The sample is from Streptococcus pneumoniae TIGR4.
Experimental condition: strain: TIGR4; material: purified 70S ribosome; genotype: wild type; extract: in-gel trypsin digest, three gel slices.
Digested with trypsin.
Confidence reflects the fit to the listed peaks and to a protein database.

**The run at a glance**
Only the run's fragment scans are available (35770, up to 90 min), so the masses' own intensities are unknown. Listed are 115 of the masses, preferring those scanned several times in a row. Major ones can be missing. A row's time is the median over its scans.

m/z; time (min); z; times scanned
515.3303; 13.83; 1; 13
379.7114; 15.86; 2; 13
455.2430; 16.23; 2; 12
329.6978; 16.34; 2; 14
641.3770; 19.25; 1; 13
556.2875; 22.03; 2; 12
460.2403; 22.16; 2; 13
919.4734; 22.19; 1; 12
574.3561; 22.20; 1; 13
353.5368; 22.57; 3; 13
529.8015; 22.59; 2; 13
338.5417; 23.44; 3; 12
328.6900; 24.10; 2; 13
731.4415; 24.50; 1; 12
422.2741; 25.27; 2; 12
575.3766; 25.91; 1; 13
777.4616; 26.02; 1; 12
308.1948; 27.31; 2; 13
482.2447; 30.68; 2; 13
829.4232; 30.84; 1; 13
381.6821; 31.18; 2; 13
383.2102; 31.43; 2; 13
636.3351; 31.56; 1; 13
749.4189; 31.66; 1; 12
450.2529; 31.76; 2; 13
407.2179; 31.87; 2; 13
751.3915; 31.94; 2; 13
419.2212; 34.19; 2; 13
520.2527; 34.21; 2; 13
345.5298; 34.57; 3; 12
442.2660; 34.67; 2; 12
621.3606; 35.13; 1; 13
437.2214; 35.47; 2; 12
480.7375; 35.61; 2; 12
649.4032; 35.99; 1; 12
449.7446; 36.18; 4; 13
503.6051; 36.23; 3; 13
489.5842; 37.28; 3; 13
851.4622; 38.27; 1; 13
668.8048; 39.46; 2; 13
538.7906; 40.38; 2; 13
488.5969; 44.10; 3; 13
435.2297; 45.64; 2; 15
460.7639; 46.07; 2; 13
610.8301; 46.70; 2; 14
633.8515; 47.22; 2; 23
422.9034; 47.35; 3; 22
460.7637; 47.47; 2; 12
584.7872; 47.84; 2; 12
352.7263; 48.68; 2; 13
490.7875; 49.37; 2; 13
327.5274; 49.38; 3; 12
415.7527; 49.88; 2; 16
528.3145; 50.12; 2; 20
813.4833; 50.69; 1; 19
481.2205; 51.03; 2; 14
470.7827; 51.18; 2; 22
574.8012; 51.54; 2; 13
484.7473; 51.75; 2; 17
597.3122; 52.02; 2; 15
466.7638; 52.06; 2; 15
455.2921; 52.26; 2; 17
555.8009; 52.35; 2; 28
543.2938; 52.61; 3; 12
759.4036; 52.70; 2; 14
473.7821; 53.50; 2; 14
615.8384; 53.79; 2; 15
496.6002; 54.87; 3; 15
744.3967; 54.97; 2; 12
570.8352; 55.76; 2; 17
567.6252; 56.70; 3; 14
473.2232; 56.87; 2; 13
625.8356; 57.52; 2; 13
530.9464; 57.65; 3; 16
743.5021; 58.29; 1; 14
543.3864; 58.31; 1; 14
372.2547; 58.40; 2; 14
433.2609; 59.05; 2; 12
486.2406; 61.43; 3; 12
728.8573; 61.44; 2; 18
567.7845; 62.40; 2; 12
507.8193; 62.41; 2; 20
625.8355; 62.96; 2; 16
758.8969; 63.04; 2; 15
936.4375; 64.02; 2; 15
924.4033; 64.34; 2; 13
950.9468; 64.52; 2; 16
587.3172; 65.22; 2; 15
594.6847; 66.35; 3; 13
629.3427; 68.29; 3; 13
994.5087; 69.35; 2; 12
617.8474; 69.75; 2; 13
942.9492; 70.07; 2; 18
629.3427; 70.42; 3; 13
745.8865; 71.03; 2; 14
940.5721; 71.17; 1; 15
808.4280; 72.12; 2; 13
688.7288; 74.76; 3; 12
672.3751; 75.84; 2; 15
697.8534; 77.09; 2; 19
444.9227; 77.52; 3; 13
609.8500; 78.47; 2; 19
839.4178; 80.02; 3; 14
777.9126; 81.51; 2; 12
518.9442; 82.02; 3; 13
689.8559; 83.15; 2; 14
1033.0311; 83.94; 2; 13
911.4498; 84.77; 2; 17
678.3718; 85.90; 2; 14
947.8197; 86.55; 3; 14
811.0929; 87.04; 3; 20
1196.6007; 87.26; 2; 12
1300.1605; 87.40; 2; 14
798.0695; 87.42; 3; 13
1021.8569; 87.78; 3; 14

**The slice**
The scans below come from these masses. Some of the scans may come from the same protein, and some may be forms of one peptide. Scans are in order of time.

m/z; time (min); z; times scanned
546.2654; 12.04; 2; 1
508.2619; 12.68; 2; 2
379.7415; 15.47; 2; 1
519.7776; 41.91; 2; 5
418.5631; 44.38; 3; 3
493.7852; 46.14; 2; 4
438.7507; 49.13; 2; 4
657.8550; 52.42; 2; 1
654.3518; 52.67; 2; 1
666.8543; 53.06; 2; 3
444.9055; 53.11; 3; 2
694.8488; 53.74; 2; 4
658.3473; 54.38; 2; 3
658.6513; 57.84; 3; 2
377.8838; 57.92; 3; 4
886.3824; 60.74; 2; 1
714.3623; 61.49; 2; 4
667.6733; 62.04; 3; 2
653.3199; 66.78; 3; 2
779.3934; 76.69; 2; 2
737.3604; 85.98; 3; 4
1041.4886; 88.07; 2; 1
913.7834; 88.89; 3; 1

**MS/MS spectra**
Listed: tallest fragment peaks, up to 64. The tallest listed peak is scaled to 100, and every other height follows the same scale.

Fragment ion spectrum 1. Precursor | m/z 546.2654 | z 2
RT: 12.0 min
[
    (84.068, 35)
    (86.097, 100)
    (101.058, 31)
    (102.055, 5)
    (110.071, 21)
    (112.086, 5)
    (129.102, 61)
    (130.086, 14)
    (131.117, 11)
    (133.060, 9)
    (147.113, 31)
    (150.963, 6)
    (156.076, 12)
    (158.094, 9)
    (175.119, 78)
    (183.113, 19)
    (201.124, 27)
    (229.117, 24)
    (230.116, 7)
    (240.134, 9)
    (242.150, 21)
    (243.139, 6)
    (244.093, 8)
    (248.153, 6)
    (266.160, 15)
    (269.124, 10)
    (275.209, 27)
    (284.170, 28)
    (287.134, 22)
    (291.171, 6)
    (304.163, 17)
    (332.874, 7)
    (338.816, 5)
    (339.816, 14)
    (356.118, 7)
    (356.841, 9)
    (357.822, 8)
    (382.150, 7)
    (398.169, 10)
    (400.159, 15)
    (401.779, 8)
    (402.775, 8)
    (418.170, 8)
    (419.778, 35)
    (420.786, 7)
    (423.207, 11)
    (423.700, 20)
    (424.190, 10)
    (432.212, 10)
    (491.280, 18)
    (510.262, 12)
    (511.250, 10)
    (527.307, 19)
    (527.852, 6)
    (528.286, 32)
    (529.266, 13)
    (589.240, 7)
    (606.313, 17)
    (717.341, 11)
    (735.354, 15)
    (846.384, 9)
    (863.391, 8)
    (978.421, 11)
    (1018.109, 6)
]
Putative peptide: LDQEDSEKK [very high, 99%]
Fragment ions:
m/z 86.097: imm. L/I
m/z 102.055: imm. E
m/z 129.102: y1-H2O
m/z 130.086: y1-NH3
m/z 147.113: y1
m/z 201.124: a2
m/z 229.117: b2
m/z 275.209: y2
m/z 423.207: y7-H2O++
m/z 423.700: y7-NH3++
m/z 432.212: y7++
m/z 491.280: y4
m/z 606.313: y5
m/z 717.341: y6-H2O
m/z 735.354: y6
m/z 846.384: y7-NH3
m/z 978.421: y8

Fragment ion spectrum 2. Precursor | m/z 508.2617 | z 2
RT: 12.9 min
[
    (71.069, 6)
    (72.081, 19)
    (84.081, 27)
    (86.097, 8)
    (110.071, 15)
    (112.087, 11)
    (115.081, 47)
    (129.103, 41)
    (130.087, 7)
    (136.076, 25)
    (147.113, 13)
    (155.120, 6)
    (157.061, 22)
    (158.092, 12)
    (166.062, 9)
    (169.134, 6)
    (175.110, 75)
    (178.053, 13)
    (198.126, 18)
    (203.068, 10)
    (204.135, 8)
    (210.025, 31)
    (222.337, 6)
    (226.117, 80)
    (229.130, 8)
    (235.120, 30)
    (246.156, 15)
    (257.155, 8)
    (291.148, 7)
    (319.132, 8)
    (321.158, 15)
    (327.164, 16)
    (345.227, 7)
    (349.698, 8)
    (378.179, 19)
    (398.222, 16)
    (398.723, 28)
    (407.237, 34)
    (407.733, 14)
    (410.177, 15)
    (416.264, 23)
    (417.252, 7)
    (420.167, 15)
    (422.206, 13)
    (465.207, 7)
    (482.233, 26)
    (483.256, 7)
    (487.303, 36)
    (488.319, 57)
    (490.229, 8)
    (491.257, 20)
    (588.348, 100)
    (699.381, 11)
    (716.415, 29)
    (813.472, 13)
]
Putative peptide: SDPQTAAVAR [very high, 99%]
Fragment ions:
m/z 72.081: imm. V
m/z 112.087: imm. R-NH3
m/z 158.092: y1-NH3
m/z 203.068: b2
m/z 229.130: y2-NH3
m/z 246.156: y2
m/z 345.227: y3
m/z 349.698: y7-H2O++
m/z 398.222: y8-H2O++
m/z 398.723: y8-NH3++
m/z 407.237: y8++
m/z 410.177: b4-H2O
m/z 416.264: y4
m/z 487.303: y5
m/z 588.348: y6
m/z 699.381: y7-NH3
m/z 716.415: y7
m/z 813.472: y8

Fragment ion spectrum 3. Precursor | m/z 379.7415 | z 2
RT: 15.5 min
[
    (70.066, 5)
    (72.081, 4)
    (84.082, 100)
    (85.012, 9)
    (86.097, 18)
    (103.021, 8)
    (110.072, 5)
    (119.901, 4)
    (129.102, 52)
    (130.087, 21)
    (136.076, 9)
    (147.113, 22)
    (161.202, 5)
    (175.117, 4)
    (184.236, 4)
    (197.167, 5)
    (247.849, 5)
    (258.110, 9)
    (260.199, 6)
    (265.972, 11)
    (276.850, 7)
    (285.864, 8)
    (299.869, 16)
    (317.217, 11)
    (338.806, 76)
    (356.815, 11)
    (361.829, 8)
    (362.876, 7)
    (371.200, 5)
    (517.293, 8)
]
Putative peptide: KLAEGLK [very high, 98%]
Fragment ions:
m/z 84.082: imm. K-NH3
m/z 86.097: imm. L/I
m/z 129.102: y1-H2O
m/z 130.087: y1-NH3
m/z 147.113: y1
m/z 260.199: y2
m/z 317.217: y3
m/z 517.293: y5

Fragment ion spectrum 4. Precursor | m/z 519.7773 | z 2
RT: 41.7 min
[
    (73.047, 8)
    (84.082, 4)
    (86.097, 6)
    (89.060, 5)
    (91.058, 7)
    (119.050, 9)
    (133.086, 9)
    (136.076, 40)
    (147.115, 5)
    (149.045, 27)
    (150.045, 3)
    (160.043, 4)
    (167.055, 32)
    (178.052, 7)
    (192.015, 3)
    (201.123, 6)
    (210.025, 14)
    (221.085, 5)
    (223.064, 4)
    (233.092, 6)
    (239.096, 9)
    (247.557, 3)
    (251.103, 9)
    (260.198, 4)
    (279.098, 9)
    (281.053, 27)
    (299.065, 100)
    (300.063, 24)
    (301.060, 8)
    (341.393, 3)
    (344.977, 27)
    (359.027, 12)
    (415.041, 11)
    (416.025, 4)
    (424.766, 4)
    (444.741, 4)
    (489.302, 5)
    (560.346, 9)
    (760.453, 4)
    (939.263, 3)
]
Putative peptide: YDSLATQIK [very high, 99%]
Fragment ions:
m/z 84.082: imm. K-NH3
m/z 86.097: imm. L/I
m/z 136.076: imm. Y
m/z 147.115: y1
m/z 251.103: a2
m/z 260.198: y2
m/z 279.098: b2
m/z 489.302: y4
m/z 560.346: y5
m/z 760.453: y7

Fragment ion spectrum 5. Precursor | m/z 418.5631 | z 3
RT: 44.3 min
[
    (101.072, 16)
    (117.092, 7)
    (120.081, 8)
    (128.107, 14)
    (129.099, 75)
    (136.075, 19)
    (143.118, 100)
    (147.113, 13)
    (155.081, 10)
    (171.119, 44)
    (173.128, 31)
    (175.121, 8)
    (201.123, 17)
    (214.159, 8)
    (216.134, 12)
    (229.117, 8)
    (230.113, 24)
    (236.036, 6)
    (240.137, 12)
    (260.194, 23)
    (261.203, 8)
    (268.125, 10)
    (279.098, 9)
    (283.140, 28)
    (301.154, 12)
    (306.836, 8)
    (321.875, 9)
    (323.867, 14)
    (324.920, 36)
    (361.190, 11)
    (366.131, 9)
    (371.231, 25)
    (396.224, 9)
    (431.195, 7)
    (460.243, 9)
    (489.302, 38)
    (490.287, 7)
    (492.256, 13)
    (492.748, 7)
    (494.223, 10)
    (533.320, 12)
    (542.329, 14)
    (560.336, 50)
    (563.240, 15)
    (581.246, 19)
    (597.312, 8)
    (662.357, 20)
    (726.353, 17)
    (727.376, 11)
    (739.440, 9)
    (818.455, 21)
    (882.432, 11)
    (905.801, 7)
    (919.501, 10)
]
Compared with scan 4, this peptide measures about 215.13 Da heavier. Recurring here: scan 4's y1, y2, y4 and y5. Moved by the same mass: scan 4's b2 to 494.223 (b4 here).
Putative peptide: SKYDSLATQIK [very high, 99%]
Fragment ions:
m/z 101.072: imm. Q
m/z 136.075: imm. Y
m/z 147.113: y1
m/z 216.134: b2
m/z 260.194: y2
m/z 361.190: b3-H2O
m/z 371.231: y3-NH3
m/z 489.302: y4
m/z 494.223: b4
m/z 542.329: y5-H2O
m/z 560.336: y5
m/z 563.240: b5-H2O
m/z 581.246: b5

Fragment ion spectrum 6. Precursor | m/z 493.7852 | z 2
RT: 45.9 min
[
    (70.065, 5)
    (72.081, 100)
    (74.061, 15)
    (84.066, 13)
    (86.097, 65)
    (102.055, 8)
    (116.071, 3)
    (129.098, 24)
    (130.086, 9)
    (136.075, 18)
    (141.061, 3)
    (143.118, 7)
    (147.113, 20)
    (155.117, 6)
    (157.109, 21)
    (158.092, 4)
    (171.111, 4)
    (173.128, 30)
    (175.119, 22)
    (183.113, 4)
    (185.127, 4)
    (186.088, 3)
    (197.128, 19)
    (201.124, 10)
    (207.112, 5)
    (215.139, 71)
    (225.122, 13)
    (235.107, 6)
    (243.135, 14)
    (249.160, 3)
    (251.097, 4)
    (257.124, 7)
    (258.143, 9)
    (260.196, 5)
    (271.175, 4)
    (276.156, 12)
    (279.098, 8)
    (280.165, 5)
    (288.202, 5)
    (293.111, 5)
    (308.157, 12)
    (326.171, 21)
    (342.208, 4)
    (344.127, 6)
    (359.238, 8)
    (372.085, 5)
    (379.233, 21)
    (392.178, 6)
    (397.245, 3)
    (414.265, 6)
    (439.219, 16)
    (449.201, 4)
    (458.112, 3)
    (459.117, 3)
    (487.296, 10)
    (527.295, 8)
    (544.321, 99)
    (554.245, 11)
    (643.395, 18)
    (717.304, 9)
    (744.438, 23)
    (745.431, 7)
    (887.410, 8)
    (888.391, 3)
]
Putative peptide: ELTVGQAIR [very high, 99%]
Fragment ions:
m/z 72.081: imm. V
m/z 74.061: imm. T
m/z 86.097: imm. L/I
m/z 102.055: a1
m/z 157.109: y1-H2O
m/z 158.092: y1-NH3
m/z 173.128: internal TV-CO
m/z 175.119: y1
m/z 183.113: internal TV-H2O
m/z 185.127: internal AI
m/z 186.088: internal GQ
m/z 201.124: internal TV
m/z 215.139: a2
m/z 225.122: b2-H2O
m/z 243.135: b2
m/z 257.124: internal GQA
m/z 258.143: internal TVG
m/z 271.175: y2-NH3
m/z 288.202: y2
m/z 326.171: b3-H2O
m/z 342.208: y3-NH3
m/z 359.238: y3
m/z 487.296: y4
m/z 527.295: y5-NH3
m/z 544.321: y5
m/z 643.395: y6
m/z 744.438: y7
Likely co-fragmented peptide: VGLYDYEK (2+, m/z 493.75): y1 147.113, y2 276.156, y3 439.219, y4 554.245, y5 717.304, y7 887.410

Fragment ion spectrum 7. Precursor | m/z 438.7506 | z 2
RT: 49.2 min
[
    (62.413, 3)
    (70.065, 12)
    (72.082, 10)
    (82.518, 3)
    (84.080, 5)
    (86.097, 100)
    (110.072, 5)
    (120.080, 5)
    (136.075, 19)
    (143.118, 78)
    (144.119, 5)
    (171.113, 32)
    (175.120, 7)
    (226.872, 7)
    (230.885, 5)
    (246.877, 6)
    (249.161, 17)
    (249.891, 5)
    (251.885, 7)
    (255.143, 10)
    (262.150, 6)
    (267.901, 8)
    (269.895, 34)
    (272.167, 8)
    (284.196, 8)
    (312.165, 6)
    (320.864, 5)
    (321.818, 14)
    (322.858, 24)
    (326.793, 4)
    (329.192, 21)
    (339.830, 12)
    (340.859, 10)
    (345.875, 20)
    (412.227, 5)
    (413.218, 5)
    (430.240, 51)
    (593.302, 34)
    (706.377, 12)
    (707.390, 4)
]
Putative peptide: GLLYTGPR [very high, 99%]
Fragment ions:
m/z 70.065: imm. P
m/z 86.097: imm. L/I
m/z 136.075: imm. Y
m/z 143.118: a2
m/z 144.119: a2 isotope
m/z 171.113: b2
m/z 175.120: y1
m/z 255.143: y2-NH3
m/z 272.167: y2
m/z 284.196: b3
m/z 312.165: y3-NH3
m/z 329.192: y3
m/z 412.227: y4-H2O
m/z 413.218: y4-NH3
m/z 430.240: y4
m/z 593.302: y5
m/z 706.377: y6

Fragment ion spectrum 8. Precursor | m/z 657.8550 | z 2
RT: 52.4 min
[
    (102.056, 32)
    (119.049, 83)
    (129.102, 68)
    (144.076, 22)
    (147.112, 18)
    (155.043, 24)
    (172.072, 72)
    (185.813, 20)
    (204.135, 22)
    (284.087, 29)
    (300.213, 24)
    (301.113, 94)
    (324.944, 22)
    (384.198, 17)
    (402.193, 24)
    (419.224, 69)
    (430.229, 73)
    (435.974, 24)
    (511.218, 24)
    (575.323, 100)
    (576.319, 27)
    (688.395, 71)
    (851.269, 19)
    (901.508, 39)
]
Putative peptide: NGELNVIGVSNAK [very high, 99%]
Fragment ions:
m/z 102.056: imm. E
m/z 129.102: y1-H2O
m/z 144.076: a2
m/z 147.112: y1
m/z 155.043: b2-NH3
m/z 172.072: b2
m/z 284.087: b3-NH3
m/z 301.113: b3
m/z 402.193: y4-NH3
m/z 419.224: y4
m/z 511.218: b5-NH3
m/z 575.323: y6
m/z 688.395: y7
m/z 901.508: y9

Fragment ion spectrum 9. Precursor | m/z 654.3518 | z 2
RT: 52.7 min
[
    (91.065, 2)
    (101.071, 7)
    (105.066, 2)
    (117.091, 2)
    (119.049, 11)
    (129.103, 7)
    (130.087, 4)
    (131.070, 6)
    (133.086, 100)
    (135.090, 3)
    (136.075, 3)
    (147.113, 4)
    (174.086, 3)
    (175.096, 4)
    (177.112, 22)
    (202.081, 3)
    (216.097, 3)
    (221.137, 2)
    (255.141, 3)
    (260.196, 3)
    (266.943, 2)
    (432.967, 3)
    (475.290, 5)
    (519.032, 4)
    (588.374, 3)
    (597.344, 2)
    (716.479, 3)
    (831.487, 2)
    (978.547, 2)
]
Putative peptide: NSQFDKLSQLK [high, 90%]
Fragment ions:
m/z 101.071: imm. Q
m/z 129.103: y1-H2O
m/z 130.087: y1-NH3
m/z 147.113: y1
m/z 174.086: a2
m/z 202.081: b2
m/z 260.196: y2
m/z 475.290: y4
m/z 588.374: y5
m/z 716.479: y6
m/z 831.487: y7
m/z 978.547: y8

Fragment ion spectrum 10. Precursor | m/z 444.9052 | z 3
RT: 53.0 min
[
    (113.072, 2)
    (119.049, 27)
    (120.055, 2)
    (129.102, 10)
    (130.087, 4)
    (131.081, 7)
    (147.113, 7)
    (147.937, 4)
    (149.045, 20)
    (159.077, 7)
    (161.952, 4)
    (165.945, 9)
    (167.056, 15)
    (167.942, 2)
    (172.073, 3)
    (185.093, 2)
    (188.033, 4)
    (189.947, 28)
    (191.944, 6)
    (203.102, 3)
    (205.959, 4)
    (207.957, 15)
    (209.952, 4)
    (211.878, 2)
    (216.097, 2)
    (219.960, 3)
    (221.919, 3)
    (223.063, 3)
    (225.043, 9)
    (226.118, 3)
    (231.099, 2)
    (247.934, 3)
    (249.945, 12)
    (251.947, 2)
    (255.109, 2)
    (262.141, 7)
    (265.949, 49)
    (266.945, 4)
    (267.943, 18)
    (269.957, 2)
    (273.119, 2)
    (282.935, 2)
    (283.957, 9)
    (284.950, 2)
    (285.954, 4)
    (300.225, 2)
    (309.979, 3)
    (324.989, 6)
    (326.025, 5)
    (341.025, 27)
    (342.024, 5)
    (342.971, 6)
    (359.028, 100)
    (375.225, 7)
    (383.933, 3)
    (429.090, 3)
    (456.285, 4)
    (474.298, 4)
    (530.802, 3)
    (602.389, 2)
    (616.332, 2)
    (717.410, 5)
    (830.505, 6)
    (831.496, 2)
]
Putative peptide: TGNTELDKVLDK [high, 90%]
Fragment ions:
m/z 129.102: y1-H2O
m/z 130.087: y1-NH3
m/z 131.081: a2
m/z 147.113: y1
m/z 159.077: b2
m/z 255.109: b3-H2O
m/z 262.141: y2
m/z 273.119: b3
m/z 375.225: y3
m/z 456.285: y4-H2O
m/z 474.298: y4
m/z 530.802: y9++
m/z 602.389: y5
m/z 616.332: y11++
m/z 717.410: y6
m/z 830.505: y7

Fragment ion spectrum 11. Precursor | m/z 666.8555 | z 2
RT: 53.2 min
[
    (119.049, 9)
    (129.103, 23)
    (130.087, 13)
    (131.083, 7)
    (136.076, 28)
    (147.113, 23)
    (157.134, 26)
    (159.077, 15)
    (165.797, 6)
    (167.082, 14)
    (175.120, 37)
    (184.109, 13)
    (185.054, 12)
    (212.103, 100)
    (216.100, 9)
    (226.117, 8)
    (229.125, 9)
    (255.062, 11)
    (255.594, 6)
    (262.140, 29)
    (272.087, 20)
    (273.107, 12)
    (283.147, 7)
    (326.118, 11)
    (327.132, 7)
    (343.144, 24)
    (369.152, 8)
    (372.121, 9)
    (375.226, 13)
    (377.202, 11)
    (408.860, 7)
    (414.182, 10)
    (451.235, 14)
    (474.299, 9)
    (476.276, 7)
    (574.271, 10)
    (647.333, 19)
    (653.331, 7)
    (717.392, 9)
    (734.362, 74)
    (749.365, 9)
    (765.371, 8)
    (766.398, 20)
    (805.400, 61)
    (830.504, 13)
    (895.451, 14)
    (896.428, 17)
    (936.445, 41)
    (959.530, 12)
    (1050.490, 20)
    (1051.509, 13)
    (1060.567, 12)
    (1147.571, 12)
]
Same neutral mass as scan 10, in a different charge state and at about the same time. Shared peaks include that scan's b2, y1, y2, y3, y4 and y7.
Putative peptide: TGNTELDKVLDK [very high, 99%]
Fragment ions:
m/z 129.103: y1-H2O
m/z 130.087: y1-NH3
m/z 131.083: a2
m/z 147.113: y1
m/z 159.077: b2
m/z 262.140: y2
m/z 375.226: y3
m/z 474.299: y4
m/z 830.504: y7
m/z 959.530: y8
Likely co-fragmented peptide: ALPNMASGNVAMR (2+, m/z 666.33): y1 175.120, y6 647.333, y7 734.362, y8 805.400, y9 936.445, y10 1050.490

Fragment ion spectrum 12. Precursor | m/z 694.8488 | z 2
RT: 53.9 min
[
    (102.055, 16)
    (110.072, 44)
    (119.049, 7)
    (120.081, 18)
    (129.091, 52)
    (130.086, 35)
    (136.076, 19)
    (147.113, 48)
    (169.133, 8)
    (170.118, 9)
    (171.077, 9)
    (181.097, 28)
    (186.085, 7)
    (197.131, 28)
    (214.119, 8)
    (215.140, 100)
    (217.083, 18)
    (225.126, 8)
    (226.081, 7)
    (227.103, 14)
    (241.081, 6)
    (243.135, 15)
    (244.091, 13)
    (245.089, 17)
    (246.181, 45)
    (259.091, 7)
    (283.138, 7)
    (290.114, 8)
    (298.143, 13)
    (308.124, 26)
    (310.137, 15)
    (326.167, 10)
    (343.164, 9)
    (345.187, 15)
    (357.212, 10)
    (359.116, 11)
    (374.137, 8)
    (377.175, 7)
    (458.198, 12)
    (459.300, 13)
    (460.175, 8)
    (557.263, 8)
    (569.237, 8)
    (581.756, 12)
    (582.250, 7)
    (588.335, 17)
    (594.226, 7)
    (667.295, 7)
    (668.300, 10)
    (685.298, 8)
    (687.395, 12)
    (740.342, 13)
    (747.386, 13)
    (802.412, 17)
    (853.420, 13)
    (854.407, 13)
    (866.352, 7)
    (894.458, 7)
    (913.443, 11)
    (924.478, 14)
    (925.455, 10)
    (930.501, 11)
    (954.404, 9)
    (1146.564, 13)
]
Putative peptide: EITDQDVENVVK [very high, 99%]
Fragment ions:
m/z 102.055: a1
m/z 130.086: y1-NH3
m/z 147.113: y1
m/z 215.140: a2
m/z 225.126: b2-H2O
m/z 243.135: b2
m/z 246.181: y2
m/z 326.167: b3-H2O
m/z 343.164: internal QDV
m/z 588.335: y5
m/z 930.501: y8
m/z 1146.564: y10

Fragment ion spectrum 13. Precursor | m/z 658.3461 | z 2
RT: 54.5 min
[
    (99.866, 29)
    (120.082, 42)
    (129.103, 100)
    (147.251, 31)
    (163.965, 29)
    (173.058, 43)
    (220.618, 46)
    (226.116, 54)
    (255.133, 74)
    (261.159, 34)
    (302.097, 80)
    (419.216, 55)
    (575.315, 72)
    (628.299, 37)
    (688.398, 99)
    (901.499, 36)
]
Relative to scan 8, this peptide measures about 0.98 Da heavier. The peaks in common include that scan's y6, y7 and y9. Shifted by that mass: that scan's b2 to 173.058, b3 to 302.097.
Putative peptide: N[Deamidated]GELNVIGVSNAK [high, 90%]
Fragment ions:
m/z 129.103: y1-H2O
m/z 173.058: b2
m/z 302.097: b3
m/z 575.315: y6
m/z 628.299: b6
m/z 688.398: y7
m/z 901.499: y9

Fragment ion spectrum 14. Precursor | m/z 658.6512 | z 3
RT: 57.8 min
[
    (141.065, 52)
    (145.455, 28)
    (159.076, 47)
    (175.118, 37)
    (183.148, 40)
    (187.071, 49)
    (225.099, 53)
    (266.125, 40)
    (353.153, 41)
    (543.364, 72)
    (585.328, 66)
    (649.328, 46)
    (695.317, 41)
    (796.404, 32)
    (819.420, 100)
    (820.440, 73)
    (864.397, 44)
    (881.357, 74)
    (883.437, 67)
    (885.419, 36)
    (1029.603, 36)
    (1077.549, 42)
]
Putative peptide: GENDLSHQPISFGGM[Oxidation]LQK [low, 60%]
Fragment ions:
m/z 159.076: a2
m/z 187.071: b2
m/z 649.328: y6
m/z 796.404: y7
m/z 883.437: y8
m/z 885.419: y16-H2O++

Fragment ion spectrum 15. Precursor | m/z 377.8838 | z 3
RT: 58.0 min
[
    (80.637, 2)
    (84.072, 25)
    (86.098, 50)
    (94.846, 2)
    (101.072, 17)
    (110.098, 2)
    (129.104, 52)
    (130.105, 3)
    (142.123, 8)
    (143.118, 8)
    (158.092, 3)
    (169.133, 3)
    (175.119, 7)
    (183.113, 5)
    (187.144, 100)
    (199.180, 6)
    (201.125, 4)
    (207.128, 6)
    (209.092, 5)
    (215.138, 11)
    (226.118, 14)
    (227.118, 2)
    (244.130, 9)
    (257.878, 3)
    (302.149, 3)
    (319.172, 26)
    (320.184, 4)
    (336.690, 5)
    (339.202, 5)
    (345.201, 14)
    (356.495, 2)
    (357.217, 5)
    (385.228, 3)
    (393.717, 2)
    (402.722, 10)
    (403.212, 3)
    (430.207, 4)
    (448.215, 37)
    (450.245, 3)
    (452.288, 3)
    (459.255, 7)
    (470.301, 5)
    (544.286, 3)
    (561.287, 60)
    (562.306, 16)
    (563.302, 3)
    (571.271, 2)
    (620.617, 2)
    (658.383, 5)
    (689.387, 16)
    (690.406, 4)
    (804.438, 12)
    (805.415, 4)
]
Putative peptide: TLLDKLEGSR [very high, 99%]
Fragment ions:
m/z 86.098: imm. L/I
m/z 158.092: y1-NH3
m/z 175.119: y1
m/z 187.144: a2
m/z 215.138: b2
m/z 244.130: internal DK
m/z 302.149: y3-NH3
m/z 319.172: y3
m/z 336.690: y6-NH3++
m/z 345.201: y6++
m/z 430.207: y4-H2O
m/z 448.215: y4
m/z 459.255: y8++
m/z 470.301: internal LLDK
m/z 689.387: y6

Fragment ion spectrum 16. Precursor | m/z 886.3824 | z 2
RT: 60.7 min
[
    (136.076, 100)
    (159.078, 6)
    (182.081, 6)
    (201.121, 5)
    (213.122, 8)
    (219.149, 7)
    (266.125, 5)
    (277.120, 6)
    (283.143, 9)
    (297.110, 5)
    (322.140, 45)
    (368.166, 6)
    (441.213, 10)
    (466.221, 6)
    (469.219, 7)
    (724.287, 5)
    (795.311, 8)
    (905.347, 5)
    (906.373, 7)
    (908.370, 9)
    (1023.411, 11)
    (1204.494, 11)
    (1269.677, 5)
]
Putative peptide: TGYFVGNGAGHADDLDY [high, 90%]
Fragment ions:
m/z 136.076: imm. Y
m/z 159.078: b2
m/z 182.081: y1
m/z 266.125: internal AGH
m/z 297.110: y2
m/z 322.140: b3
m/z 905.347: y8
m/z 1204.494: y12

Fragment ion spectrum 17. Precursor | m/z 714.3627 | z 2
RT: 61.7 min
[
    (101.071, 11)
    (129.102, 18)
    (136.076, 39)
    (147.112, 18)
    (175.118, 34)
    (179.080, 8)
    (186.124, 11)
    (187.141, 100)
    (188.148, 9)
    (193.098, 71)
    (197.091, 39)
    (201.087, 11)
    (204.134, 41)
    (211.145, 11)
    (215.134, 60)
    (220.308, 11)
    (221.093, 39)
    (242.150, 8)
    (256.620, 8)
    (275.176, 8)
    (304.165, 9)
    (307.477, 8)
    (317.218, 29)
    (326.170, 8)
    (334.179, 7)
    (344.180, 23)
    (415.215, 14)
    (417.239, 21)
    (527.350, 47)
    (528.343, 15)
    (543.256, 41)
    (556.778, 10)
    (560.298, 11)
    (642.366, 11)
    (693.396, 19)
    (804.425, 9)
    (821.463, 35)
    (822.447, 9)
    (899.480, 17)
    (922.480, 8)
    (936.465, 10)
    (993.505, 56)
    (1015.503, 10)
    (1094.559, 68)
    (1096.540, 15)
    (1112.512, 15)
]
Putative peptide: GYITGDQYILER [very high, 99%]
Fragment ions:
m/z 101.071: imm. Q
m/z 136.076: imm. Y
m/z 175.118: y1
m/z 193.098: a2
m/z 221.093: b2
m/z 304.165: y2
m/z 334.179: b3
m/z 417.239: y3
m/z 693.396: y5
m/z 804.425: y6-NH3
m/z 821.463: y6
m/z 936.465: y7
m/z 993.505: y8
m/z 1094.559: y9

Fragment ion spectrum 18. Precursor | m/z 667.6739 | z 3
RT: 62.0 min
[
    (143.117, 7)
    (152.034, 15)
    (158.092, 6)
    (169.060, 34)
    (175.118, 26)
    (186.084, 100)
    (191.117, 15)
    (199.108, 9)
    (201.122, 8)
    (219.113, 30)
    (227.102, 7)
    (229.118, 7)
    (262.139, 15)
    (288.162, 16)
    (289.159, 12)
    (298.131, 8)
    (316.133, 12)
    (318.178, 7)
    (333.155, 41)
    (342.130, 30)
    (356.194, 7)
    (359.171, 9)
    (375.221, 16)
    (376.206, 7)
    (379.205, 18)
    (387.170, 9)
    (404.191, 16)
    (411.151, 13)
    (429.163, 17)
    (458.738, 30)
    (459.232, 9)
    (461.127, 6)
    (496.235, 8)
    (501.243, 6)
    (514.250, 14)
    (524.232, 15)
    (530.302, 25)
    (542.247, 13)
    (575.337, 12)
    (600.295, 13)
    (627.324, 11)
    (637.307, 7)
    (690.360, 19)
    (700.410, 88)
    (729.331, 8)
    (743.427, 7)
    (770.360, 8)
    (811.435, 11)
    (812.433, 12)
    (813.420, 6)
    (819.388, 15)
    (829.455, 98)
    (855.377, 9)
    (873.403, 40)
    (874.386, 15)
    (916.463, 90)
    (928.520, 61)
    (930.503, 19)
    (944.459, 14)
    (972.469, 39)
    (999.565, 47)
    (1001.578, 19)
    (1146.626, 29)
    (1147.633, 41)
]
Putative peptide: KNEEVESGVLPEDSILDK [very high, 99%]
Fragment ions:
m/z 262.139: y2
m/z 342.130: internal PED
m/z 375.221: y3
m/z 429.163: internal PEDS
m/z 458.738: y8++
m/z 542.247: internal PEDSI
m/z 575.337: y5
m/z 600.295: b5
m/z 690.360: y6
m/z 729.331: b6
m/z 855.377: b8-H2O
m/z 873.403: b8
m/z 916.463: y8
m/z 944.459: a9
m/z 972.469: b9
Likely co-fragmented peptide: GQFAVEGINQLR (2+, m/z 666.36): y1 175.118, b3 333.155, b4 404.191, y4 530.302, y6 700.410, y7 829.455, y8 928.520, y10 1146.626

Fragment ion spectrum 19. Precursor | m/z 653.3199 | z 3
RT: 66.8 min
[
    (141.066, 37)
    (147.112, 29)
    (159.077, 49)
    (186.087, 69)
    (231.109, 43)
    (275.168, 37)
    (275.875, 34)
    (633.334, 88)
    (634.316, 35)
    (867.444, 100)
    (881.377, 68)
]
Putative peptide: GENDLSHQPISFGGMLQK [high, 90%]
Fragment ions:
m/z 147.112: y1
m/z 159.077: a2
m/z 275.168: y2
m/z 633.334: y6
m/z 867.444: y8
m/z 881.377: b8

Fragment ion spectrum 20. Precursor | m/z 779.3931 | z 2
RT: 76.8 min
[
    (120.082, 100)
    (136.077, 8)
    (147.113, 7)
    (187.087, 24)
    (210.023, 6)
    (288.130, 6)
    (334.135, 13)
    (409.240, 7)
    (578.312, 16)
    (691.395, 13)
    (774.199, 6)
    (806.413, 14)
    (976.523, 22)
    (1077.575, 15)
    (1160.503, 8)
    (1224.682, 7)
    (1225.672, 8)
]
Putative peptide: EGFFTGLDIGTSSVK [very high, 99%]
Fragment ions:
m/z 120.082: imm. F
m/z 147.113: y1
m/z 334.135: b3
m/z 578.312: y6
m/z 691.395: y7
m/z 806.413: y8
m/z 976.523: y10
m/z 1077.575: y11

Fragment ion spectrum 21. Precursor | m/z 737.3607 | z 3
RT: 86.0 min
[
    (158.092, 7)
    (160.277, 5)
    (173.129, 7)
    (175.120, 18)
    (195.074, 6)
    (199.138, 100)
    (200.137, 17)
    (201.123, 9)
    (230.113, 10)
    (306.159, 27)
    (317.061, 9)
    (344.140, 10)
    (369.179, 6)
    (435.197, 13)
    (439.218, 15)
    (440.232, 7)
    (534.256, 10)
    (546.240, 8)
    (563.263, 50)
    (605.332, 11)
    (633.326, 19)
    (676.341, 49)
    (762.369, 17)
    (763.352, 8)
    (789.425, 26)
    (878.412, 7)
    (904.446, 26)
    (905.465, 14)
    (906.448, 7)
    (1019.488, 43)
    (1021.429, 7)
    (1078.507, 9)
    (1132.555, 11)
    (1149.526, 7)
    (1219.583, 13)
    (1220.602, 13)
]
Putative peptide: KEEFVETQSLDDLIQEMR [very high, 99%]
Fragment ions:
m/z 158.092: y1-NH3
m/z 173.129: internal SL-CO
m/z 175.120: y1
m/z 201.123: internal SL
m/z 230.113: internal TQ
m/z 306.159: y2
m/z 369.179: b3-H2O
m/z 435.197: y3
m/z 534.256: b4
m/z 546.240: y4-NH3
m/z 563.263: y4
m/z 605.332: a5
m/z 633.326: b5
m/z 676.341: y5
m/z 762.369: b6
m/z 789.425: y6
m/z 904.446: y7
m/z 1019.488: y8
m/z 1078.507: b9
m/z 1132.555: y9
m/z 1219.583: y10

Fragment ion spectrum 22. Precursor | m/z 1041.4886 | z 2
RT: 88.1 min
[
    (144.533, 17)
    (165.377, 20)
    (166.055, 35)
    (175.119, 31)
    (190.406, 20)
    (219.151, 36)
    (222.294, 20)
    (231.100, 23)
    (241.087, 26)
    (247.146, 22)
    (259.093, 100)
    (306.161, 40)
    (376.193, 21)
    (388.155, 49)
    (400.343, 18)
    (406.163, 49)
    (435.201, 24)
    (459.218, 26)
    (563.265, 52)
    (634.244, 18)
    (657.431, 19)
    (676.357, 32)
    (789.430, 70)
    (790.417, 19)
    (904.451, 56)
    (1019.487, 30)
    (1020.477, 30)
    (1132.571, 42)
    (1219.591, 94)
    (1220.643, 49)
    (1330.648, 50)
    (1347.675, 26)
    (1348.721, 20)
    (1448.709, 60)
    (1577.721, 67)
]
Against scan 21, this peptide measures about 128.10 Da lighter. Shared peaks include scan 21's y3, y4, y5, y6, y7, y8, y9 and y10. Shifted by that mass: scan 21's b4 to 406.163 (b3 here).
Putative peptide: EEFVETQSLDDLIQEMR [very high, 99%]
Fragment ions:
m/z 175.119: y1
m/z 219.151: internal FV-CO
m/z 231.100: a2
m/z 247.146: internal FV
m/z 259.093: b2
m/z 306.161: y2
m/z 388.155: b3-H2O
m/z 406.163: b3
m/z 435.201: y3
m/z 563.265: y4
m/z 676.357: y5
m/z 789.430: y6
m/z 904.451: y7
m/z 1019.487: y8
m/z 1132.571: y9
m/z 1219.591: y10
m/z 1330.648: y11-NH3
m/z 1347.675: y11
m/z 1448.709: y12
m/z 1577.721: y13

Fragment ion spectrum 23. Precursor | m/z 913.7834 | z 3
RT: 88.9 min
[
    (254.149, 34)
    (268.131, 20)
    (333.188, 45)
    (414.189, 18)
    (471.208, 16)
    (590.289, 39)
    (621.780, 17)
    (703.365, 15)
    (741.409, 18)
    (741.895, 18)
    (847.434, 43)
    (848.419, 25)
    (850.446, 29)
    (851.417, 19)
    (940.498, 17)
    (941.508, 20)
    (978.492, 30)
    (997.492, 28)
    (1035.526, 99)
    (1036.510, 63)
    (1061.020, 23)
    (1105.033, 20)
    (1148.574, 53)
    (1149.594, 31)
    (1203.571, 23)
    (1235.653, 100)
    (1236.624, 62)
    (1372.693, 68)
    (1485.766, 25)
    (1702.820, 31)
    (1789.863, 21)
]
Putative peptide: GIYPTSANFSTDLHSLGQFIQEGTR [very high, 99%]
Fragment ions:
m/z 333.188: y3
m/z 590.289: y5
m/z 703.365: y6
m/z 850.446: y7
m/z 851.417: y15++
m/z 978.492: y8
m/z 1035.526: y9
m/z 1061.020: y19++
m/z 1203.571: y22++
m/z 1235.653: y11
m/z 1372.693: y12
m/z 1485.766: y13

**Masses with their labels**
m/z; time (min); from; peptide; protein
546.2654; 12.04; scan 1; LDQEDSEKK; mapZ
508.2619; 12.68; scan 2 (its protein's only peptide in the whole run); SDPQTAAVAR; Sortase (A0A0H2UNN1) (rests on one peptide)
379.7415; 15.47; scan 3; KLAEGLK; ftsA
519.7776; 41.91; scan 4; YDSLATQIK; mapZ
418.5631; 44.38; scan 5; SKYDSLATQIK; mapZ
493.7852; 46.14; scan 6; ELTVGQAIR; mapZ
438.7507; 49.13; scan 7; GLLYTGPR; ftsA
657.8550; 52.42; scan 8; NGELNVIGVSNAK; ftsA
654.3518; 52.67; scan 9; NSQFDKLSQLK; mapZ
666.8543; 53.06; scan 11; TGNTELDKVLDK; mapZ
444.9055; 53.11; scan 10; TGNTELDKVLDK; mapZ
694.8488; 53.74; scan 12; EITDQDVENVVK; ftsA
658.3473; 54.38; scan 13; N[Deamidated]GELNVIGVSNAK; ftsA
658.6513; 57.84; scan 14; GENDLSHQPISFGGM[Oxidation]LQK (uncertain); ftsA, if the peptide is right
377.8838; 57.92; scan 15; TLLDKLEGSR; mapZ
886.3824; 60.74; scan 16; TGYFVGNGAGHADDLDY; mapZ
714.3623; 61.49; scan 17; GYITGDQYILER; mapZ
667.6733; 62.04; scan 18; KNEEVESGVLPEDSILDK; a variant or close relative of mapZ
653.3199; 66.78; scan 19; GENDLSHQPISFGGMLQK; ftsA
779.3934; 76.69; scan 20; EGFFTGLDIGTSSVK; ftsA
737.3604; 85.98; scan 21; KEEFVETQSLDDLIQEMR; mapZ
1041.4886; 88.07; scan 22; EEFVETQSLDDLIQEMR; mapZ
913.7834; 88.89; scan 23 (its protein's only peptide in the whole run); GIYPTSANFSTDLHSLGQFIQEGTR; pgi (rests on one peptide)

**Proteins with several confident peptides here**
- Scans 1, 4, 5, 6, 9, 10, 11, 15, 16, 17, 18, 21 and 22: 12 peptides of Mid-cell-anchored protein Z (mapZ, Q8DR55) or of its close relatives.
- Scans 3, 7, 8, 12, 13, 19 and 20: 6 peptides of Cell division protein FtsA (ftsA, A0A0H2UR24). These scans cover residues 4-18, 26-38, 101-112, 156-163, 250-256 and 386-403 of its 457 residues. Scan 14 may belong here too.